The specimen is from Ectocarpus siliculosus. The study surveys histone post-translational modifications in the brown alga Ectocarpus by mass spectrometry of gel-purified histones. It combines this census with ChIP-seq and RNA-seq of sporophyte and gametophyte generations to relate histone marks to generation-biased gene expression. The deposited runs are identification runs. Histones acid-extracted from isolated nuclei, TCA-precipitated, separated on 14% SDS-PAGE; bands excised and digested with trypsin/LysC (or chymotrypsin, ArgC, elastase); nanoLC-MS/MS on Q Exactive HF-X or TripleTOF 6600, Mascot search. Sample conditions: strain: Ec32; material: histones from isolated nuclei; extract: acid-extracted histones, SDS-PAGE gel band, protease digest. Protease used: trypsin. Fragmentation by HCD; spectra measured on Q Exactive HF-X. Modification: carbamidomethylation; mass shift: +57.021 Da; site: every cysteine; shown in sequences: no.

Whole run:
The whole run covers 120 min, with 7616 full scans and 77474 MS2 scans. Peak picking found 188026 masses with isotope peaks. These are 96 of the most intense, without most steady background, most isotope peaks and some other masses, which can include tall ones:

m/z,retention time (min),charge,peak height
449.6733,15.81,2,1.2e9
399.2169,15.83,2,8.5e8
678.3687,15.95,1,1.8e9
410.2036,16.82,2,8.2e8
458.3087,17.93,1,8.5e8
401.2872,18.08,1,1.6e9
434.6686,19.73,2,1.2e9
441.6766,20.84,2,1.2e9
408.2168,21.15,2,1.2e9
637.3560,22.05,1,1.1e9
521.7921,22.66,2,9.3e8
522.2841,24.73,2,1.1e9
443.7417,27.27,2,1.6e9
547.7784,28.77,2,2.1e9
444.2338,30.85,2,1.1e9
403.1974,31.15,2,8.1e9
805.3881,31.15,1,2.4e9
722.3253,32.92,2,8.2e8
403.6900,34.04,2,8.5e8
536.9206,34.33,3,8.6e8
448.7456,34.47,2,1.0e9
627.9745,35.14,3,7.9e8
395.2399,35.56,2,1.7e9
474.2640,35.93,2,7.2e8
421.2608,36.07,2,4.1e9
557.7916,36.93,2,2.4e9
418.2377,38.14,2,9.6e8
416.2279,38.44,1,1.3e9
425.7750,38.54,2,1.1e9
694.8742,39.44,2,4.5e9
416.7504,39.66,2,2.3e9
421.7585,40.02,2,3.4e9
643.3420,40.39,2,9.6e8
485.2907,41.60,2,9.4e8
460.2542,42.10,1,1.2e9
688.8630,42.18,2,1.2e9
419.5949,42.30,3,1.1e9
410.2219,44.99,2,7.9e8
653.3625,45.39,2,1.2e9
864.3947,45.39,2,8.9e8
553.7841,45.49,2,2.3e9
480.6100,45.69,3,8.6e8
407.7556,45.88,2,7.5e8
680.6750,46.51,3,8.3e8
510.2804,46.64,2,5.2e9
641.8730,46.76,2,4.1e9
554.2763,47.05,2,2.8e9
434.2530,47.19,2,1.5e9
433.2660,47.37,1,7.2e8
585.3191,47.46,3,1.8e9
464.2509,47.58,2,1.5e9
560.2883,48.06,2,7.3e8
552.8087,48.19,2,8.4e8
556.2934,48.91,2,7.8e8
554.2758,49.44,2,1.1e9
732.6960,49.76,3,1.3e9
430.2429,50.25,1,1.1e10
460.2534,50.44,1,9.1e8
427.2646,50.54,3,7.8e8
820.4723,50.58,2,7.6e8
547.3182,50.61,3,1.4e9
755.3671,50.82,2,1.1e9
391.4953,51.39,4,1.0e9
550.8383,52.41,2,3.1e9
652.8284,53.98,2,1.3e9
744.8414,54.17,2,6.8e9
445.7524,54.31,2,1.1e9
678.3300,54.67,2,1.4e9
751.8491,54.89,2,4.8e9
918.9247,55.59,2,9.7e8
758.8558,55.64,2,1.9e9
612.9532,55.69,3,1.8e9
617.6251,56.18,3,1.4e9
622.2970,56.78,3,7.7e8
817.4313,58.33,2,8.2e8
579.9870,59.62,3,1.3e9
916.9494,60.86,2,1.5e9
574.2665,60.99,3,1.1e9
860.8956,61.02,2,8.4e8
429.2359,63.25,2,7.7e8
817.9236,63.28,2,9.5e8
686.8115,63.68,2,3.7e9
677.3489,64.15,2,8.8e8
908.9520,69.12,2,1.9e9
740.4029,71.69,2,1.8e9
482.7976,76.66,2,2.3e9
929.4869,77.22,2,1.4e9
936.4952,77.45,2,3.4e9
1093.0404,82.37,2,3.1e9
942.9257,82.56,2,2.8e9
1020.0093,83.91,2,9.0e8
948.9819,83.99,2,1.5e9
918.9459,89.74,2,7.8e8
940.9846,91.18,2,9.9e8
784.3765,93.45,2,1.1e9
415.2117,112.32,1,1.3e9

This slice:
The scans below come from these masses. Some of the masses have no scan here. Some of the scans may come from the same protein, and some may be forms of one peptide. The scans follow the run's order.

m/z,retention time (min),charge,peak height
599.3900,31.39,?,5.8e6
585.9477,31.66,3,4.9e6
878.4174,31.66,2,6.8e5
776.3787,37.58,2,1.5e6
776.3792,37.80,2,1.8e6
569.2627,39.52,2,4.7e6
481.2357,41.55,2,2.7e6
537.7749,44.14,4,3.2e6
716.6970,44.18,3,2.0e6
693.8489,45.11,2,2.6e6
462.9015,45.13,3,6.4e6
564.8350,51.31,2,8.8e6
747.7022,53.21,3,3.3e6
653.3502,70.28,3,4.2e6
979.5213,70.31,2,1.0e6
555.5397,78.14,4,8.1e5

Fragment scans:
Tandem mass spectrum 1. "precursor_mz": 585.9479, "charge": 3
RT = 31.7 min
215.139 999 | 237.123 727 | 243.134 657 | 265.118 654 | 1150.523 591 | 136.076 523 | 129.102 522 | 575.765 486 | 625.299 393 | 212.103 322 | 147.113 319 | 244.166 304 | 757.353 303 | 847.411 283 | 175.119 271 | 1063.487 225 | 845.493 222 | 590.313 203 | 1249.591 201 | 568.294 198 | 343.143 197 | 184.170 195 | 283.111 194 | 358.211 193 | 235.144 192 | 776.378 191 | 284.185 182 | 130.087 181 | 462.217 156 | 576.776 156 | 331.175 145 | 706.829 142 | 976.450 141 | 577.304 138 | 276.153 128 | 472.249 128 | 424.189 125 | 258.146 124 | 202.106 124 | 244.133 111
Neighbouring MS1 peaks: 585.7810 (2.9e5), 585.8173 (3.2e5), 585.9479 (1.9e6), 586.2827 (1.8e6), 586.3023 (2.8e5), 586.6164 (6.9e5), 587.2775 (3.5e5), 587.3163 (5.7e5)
What it could be:
  LETYVSSEAADKGEEK (0.99)
Protein: L-type lectin-like domain-containing protein (Esi_0227_0052, D7FS50)
Ion assignments: 147.113 = y1, 276.153 = y2, 462.217 = y4, 590.313 = y5, 776.378 = y7, 847.411 = y8, 976.450 = y9, 1063.487 = y10, 1150.523 = y11, 575.765 = y11++, 1249.591 = y12, 625.299 = y12++, 706.829 = y13++, 757.353 = y14++, 243.134 = b2, 129.102 = y1-H2O, 130.087 = y1-NH3, 258.146 = y2-H2O, 215.139 = a2, 237.123 = int TY-CO, 265.118 = int TY, 136.076 = Y immonium

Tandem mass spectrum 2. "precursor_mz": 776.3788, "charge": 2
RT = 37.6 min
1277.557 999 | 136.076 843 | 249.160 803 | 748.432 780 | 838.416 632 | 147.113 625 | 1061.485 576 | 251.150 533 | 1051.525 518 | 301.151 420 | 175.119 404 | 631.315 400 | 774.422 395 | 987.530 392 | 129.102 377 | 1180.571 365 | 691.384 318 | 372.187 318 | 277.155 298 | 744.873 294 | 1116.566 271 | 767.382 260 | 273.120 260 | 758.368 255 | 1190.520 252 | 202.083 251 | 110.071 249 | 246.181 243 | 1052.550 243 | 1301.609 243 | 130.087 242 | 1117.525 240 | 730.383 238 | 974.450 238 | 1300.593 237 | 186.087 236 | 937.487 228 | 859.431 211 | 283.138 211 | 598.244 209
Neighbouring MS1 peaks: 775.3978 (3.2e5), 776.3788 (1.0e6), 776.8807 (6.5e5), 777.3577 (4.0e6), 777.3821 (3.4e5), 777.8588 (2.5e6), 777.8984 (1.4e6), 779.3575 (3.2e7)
What it could be:
  VSNAENVM[Oxidation]NAM[Oxidation]LVK (0.99)
Protein: L-type lectin-like domain-containing protein (Esi_0227_0052, D7FS50)
Ion assignments: 147.113 = y1, 246.181 = y2, 691.384 = y6, 838.416 = y7, 937.487 = y8, 1051.525 = y9, 1180.571 = y10, 301.151 = b3, 372.187 = b4, 129.102 = y1-H2O, 130.087 = y1-NH3, 774.422 = y7-CH4SO, 987.530 = y9-CH4SO, 1116.566 = y10-CH4SO, 283.138 = b3-H2O, 598.244 = b6-NH3, 767.382 = precursor-H2O++, 273.120 = int SNA
Likely interfering peptide: IYSESDEVNDVQR/2 at m/z 777.36, with 175.119 = y1, 277.155 = b2, 631.315 = y5, 730.383 = y6, 859.431 = y7, 974.450 = y8, 1061.485 = y9, 1277.557 = y11

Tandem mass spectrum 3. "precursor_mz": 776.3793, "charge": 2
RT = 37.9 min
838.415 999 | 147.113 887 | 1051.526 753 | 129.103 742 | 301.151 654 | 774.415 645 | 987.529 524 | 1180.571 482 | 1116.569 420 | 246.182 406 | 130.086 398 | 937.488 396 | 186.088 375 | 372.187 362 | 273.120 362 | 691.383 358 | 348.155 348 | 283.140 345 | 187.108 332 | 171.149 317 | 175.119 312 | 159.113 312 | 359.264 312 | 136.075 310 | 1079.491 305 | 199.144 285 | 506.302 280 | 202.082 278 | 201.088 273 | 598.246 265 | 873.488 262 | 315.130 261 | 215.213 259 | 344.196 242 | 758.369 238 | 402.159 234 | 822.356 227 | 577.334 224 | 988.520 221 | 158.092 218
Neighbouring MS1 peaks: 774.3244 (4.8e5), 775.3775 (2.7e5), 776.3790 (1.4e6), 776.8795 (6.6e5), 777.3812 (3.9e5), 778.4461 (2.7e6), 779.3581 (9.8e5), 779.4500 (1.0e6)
The same precursor as scan 2 and at about the same time. Shared peaks include scan 2's b4, y1, y2, y6, y7, y8, y9 and y10.
What it could be:
  VSNAENVM[Oxidation]NAM[Oxidation]LVK (0.99)
Protein: L-type lectin-like domain-containing protein (Esi_0227_0052, D7FS50)
Ion assignments: 147.113 = y1, 246.182 = y2, 359.264 = y3, 506.302 = y4, 577.334 = y5, 691.383 = y6, 838.415 = y7, 937.488 = y8, 1051.526 = y9, 1180.571 = y10, 187.108 = b2, 301.151 = b3, 372.187 = b4, 129.103 = y1-H2O, 130.086 = y1-NH3, 774.415 = y7-CH4SO, 873.488 = y8-CH4SO, 987.529 = y9-CH4SO, 1116.569 = y10-CH4SO, 283.140 = b3-H2O, 598.246 = b6-NH3, 159.113 = a2, 344.196 = a4, 158.092 = int NA-CO, 186.088 = int NA, 201.088 = int AE, 202.082 = int SN, 273.120 = int SNA, 315.130 = int NAE, 402.159 = int SNAE

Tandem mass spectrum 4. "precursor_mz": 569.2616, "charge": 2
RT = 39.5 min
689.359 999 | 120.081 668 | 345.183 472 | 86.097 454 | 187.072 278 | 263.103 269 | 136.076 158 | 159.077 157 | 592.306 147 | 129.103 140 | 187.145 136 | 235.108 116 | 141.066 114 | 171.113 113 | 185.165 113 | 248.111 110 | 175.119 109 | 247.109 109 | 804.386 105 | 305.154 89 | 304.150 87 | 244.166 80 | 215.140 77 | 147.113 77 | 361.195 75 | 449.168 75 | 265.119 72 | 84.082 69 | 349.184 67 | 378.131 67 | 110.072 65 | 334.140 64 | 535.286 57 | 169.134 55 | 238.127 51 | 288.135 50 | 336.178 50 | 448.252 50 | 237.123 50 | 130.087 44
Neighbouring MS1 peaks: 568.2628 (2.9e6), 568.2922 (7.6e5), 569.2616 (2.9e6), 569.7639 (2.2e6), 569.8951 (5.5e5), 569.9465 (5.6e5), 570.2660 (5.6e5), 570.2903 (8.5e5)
What it could be:
  ADFDPGSVSSR (0.99)
Protein: L-type lectin-like domain-containing protein (Esi_0227_0052, D7FS50)
Ion assignments: 175.119 = y1, 349.184 = y3, 448.252 = y4, 535.286 = y5, 592.306 = y6, 689.359 = y7, 345.183 = y7++, 804.386 = y8, 187.072 = b2, 334.140 = b3, 449.168 = b4, 336.178 = y7-H2O++, 159.077 = a2, 235.108 = int DF-CO, 263.103 = int DF, 378.131 = int DFD, 120.081 = F immonium

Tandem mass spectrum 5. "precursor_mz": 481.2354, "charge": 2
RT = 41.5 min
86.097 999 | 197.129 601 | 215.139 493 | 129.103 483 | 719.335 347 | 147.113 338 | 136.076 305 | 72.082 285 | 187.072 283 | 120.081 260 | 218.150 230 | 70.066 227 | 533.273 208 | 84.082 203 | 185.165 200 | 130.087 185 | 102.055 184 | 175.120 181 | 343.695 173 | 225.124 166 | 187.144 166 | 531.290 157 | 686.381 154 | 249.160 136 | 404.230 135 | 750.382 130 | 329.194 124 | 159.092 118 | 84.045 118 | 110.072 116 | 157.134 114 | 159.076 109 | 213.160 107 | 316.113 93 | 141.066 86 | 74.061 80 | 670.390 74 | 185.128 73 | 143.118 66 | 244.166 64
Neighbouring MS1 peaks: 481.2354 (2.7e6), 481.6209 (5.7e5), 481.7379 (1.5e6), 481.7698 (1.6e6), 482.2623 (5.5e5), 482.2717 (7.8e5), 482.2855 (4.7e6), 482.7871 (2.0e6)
What it could be:
  ELGEEWAK (0.95)
Protein: L-type lectin-like domain-containing protein (Esi_0227_0052, D7FS50)
Ion assignments: 147.113 = y1, 218.150 = y2, 404.230 = y3, 533.273 = y4, 719.335 = y6, 129.103 = y1-H2O, 130.087 = y1-NH3, 225.124 = b2-H2O, 102.055 = a1, 215.139 = a2, 316.113 = int GEE, 84.045 = E-H2O immonium, 84.082 = K-NH3 immonium, 86.097 = L/I immonium, 159.092 = W immonium

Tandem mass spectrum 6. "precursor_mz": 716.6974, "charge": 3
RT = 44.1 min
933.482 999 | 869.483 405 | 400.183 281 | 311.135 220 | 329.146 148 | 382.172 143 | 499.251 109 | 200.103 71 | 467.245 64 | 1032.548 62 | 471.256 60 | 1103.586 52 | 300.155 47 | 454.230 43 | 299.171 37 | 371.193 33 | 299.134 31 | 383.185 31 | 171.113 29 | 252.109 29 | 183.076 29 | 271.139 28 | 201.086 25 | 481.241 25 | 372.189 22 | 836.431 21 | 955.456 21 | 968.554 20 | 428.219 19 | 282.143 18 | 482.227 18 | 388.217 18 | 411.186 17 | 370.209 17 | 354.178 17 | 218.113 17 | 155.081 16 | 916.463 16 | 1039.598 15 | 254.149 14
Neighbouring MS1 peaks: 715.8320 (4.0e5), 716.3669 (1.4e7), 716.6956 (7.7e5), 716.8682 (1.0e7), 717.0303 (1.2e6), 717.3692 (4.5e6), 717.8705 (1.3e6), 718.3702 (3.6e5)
What it could be:
  GGHLGLTASTGQLSDNHDVIR (0.60)
  something else (0.40)
Protein: L-type lectin-like domain-containing protein (Esi_0227_0052, D7FS50), if the peptide is right
Ion assignments: 955.456 = y8, 252.109 = b3
Likely interfering peptide: EAQAVPGGVM[Oxidation]TLSR/2 at m/z 716.37, with 201.086 = b2, 329.146 = b3, 400.183 = b4, 499.251 = b5, 836.431 = y8, 933.482 = y9, 1032.548 = y10, 1103.586 = y11

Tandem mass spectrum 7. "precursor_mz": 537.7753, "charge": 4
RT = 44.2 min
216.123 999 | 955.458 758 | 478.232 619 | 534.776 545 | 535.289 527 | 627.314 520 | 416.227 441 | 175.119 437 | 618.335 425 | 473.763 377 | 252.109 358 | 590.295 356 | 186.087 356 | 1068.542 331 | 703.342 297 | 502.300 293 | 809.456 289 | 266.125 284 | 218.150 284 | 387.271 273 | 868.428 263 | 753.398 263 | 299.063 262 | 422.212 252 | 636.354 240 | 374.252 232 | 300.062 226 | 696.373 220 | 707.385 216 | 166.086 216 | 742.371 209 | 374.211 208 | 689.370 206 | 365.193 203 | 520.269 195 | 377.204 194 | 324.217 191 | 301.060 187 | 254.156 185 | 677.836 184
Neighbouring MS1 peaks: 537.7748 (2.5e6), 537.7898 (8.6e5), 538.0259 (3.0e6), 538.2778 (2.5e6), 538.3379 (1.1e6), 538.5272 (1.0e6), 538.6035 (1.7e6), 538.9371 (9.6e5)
What it could be:
  GGHLGLTASTGQLSDNHDVIR (0.99)
Protein: L-type lectin-like domain-containing protein (Esi_0227_0052, D7FS50)
Ion assignments: 175.119 = y1, 387.271 = y3, 502.300 = y4, 753.398 = y6, 377.204 = y6++, 868.428 = y7, 955.458 = y8, 478.232 = y8++, 1068.542 = y9, 534.776 = y9++, 627.314 = y11++, 677.836 = y12++, 252.109 = b3, 365.193 = b4, 422.212 = b5, 636.354 = b7, 707.385 = b8, 590.295 = y10-NH3++, 618.335 = b7-H2O, 689.370 = b8-H2O, 186.087 = int GQ

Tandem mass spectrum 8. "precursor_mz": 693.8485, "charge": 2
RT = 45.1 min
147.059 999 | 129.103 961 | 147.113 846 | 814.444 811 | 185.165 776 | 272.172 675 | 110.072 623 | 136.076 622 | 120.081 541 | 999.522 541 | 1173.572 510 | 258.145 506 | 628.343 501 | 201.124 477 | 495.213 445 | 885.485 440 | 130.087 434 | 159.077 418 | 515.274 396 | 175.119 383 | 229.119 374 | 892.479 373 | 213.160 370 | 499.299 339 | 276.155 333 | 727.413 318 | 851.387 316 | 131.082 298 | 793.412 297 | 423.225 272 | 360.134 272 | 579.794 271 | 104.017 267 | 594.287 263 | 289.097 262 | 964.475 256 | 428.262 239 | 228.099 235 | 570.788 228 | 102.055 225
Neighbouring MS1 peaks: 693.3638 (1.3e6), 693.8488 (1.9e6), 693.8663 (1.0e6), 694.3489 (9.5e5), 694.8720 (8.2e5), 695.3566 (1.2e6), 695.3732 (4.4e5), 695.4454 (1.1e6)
What it could be:
  VEEHVQELFEK (0.99)
Protein: L-type lectin-like domain-containing protein (Esi_0227_0052, D7FS50)
Ion assignments: 147.113 = y1, 276.155 = y2, 423.225 = y3, 793.412 = y6, 892.479 = y7, 515.274 = y8++, 579.794 = y9++, 229.119 = b2, 594.287 = b5, 851.387 = b7, 964.475 = b8, 129.103 = y1-H2O, 130.087 = y1-NH3, 258.145 = y2-H2O, 570.788 = y9-H2O++, 201.124 = a2, 102.055 = E immonium, 110.072 = H immonium, 120.081 = F immonium

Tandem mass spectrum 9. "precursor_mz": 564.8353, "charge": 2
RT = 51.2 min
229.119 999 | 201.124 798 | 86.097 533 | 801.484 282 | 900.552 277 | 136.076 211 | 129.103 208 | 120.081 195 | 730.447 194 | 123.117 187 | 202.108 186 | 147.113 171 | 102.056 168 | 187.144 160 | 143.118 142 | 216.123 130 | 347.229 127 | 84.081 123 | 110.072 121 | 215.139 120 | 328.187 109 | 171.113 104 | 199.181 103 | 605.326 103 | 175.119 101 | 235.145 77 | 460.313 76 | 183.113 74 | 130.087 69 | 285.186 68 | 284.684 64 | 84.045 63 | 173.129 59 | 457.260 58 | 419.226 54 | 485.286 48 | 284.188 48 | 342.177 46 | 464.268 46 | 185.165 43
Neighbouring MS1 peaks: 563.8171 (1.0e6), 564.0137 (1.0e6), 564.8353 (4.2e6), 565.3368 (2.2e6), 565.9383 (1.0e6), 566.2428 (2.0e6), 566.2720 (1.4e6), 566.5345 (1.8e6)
What it could be:
  VEVAGNVLTVK (0.99)
Protein: L-type lectin-like domain-containing protein (Esi_0227_0052, D7FS50)
Ion assignments: 147.113 = y1, 347.229 = y3, 460.313 = y4, 730.447 = y7, 801.484 = y8, 900.552 = y9, 229.119 = b2, 328.187 = b3, 129.103 = y1-H2O, 130.087 = y1-NH3, 201.124 = a2, 143.118 = int VA-CO, 171.113 = int VA, 187.144 = int LT-CO, 215.139 = int LT, 342.177 = int VAGN, 84.045 = E-H2O immonium, 84.081 = K-NH3 immonium, 86.097 = L/I immonium, 102.056 = E immonium

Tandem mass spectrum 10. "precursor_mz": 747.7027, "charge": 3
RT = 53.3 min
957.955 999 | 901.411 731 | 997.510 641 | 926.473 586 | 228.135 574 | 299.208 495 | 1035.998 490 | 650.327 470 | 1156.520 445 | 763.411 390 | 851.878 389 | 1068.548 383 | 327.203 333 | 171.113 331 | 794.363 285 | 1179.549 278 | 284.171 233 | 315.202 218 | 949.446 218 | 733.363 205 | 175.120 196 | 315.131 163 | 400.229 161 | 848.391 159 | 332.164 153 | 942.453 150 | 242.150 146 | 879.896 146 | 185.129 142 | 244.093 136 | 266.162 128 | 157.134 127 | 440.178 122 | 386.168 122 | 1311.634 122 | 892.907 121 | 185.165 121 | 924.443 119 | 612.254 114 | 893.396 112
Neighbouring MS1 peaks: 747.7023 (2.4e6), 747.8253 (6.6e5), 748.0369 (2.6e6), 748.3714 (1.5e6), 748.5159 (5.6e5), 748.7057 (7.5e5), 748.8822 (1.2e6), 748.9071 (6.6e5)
What it could be:
  GLGVIVDTYRNEEYYNAHK (0.90)
Protein: L-type lectin-like domain-containing protein (Esi_0227_0052, D7FS50)
Ion assignments: 284.171 = y2, 794.363 = y12++, 851.878 = y13++, 901.411 = y14++, 957.955 = y15++, 1035.998 = y17++, 171.113 = b2, 228.135 = b3, 327.203 = b4, 266.162 = y2-H2O, 949.446 = y15-NH3++, 299.208 = a4, 244.093 = int NE

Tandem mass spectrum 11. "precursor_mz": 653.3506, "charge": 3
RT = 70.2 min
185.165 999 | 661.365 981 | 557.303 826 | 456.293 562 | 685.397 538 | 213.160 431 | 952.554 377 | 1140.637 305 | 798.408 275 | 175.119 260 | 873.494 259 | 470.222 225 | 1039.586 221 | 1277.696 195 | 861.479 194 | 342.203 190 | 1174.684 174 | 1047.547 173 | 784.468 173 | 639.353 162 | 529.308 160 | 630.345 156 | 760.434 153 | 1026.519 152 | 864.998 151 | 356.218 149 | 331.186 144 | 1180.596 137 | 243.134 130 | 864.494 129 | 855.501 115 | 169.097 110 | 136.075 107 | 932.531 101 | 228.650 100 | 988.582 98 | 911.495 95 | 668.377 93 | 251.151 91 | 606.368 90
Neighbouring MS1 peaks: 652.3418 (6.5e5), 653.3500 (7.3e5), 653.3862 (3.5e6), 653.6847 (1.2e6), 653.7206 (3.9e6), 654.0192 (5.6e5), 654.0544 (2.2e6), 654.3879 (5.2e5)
What it could be:
  RETAVPSGLDATVPFLER (0.90)
Protein: L-type lectin-like domain-containing protein (Esi_0227_0052, D7FS50)
Ion assignments: 175.119 = y1, 661.365 = y5, 331.186 = y5++, 760.434 = y6, 861.479 = y7, 1047.547 = y9, 557.303 = b5, 798.408 = b8, 911.495 = b9, 1026.519 = b10, 1180.596 = b12-H2O, 529.308 = a5, 470.222 = int PSGLD
Likely interfering peptide: LVELLIHTSPAVQTPALR/3 at m/z 653.39, with 213.160 = b2, 342.203 = b3, 456.293 = y4, 685.397 = y6, 784.468 = y7, 855.501 = y8, 952.554 = y9, 1039.586 = y10, 1140.637 = y11, 1174.684 = b11, 1277.696 = y12

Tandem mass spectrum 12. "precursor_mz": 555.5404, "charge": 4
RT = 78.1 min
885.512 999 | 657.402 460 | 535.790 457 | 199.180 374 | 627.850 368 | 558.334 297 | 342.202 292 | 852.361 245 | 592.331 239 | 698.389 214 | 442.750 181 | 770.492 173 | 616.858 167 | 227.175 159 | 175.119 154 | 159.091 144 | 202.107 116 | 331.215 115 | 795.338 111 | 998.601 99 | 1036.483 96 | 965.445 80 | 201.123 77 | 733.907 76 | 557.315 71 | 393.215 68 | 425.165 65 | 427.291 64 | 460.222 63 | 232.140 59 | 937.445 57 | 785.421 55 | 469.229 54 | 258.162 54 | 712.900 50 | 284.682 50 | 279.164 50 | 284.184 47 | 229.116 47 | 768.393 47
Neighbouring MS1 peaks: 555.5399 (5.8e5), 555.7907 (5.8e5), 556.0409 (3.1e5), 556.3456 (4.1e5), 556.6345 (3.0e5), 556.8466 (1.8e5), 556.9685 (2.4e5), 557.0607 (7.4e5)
What it could be:
  GDRFFGDGLALWVVEPERR (0.99)
Protein: L-type lectin-like domain-containing protein (Esi_0227_0052, D7FS50)
Ion assignments: 175.119 = y1, 557.315 = y4, 279.164 = y4++, 785.421 = y6, 393.215 = y6++, 442.750 = y7++, 535.790 = y8++, 592.331 = y9++, 627.850 = y10++, 712.900 = y12++, 795.338 = b7, 852.361 = b8, 965.445 = b9, 1036.483 = b10, 768.393 = y6-NH3, 937.445 = a9, 159.091 = W immonium

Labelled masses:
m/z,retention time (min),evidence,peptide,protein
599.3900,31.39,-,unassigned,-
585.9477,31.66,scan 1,LETYVSSEAADKGEEK,L-type lectin-like domain-containing protein (D7FS50)
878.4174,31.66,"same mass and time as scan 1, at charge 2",LETYVSSEAADKGEEK,L-type lectin-like domain-containing protein (D7FS50)
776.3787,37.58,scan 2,VSNAENVM[Oxidation]NAM[Oxidation]LVK,L-type lectin-like domain-containing protein (D7FS50)
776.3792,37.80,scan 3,VSNAENVM[Oxidation]NAM[Oxidation]LVK,L-type lectin-like domain-containing protein (D7FS50)
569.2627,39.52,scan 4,ADFDPGSVSSR,L-type lectin-like domain-containing protein (D7FS50)
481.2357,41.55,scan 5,ELGEEWAK,L-type lectin-like domain-containing protein (D7FS50)
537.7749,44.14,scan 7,GGHLGLTASTGQLSDNHDVIR,L-type lectin-like domain-containing protein (D7FS50)
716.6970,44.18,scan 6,GGHLGLTASTGQLSDNHDVIR (uncertain),"L-type lectin-like domain-containing protein (D7FS50), if the peptide is right"
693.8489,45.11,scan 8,VEEHVQELFEK,L-type lectin-like domain-containing protein (D7FS50)
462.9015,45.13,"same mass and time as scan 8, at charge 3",VEEHVQELFEK,L-type lectin-like domain-containing protein (D7FS50)
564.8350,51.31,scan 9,VEVAGNVLTVK,L-type lectin-like domain-containing protein (D7FS50)
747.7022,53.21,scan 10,GLGVIVDTYRNEEYYNAHK,L-type lectin-like domain-containing protein (D7FS50)
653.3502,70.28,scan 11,RETAVPSGLDATVPFLER,L-type lectin-like domain-containing protein (D7FS50)
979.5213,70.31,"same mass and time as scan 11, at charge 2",RETAVPSGLDATVPFLER,L-type lectin-like domain-containing protein (D7FS50)
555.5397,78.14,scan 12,GDRFFGDGLALWVVEPERR,L-type lectin-like domain-containing protein (D7FS50)

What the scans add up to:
- Scans 1, 2, 3, 4, 5, 7, 8, 9, 10, 11 and 12: 10 peptides of L-type lectin-like domain-containing protein (Esi_0227_0052, D7FS50). These scans cover residues 102-120, 165-183, 217-227, 230-240, 260-336 and 351-361 of its 440 residues. Scan 6 may belong here too.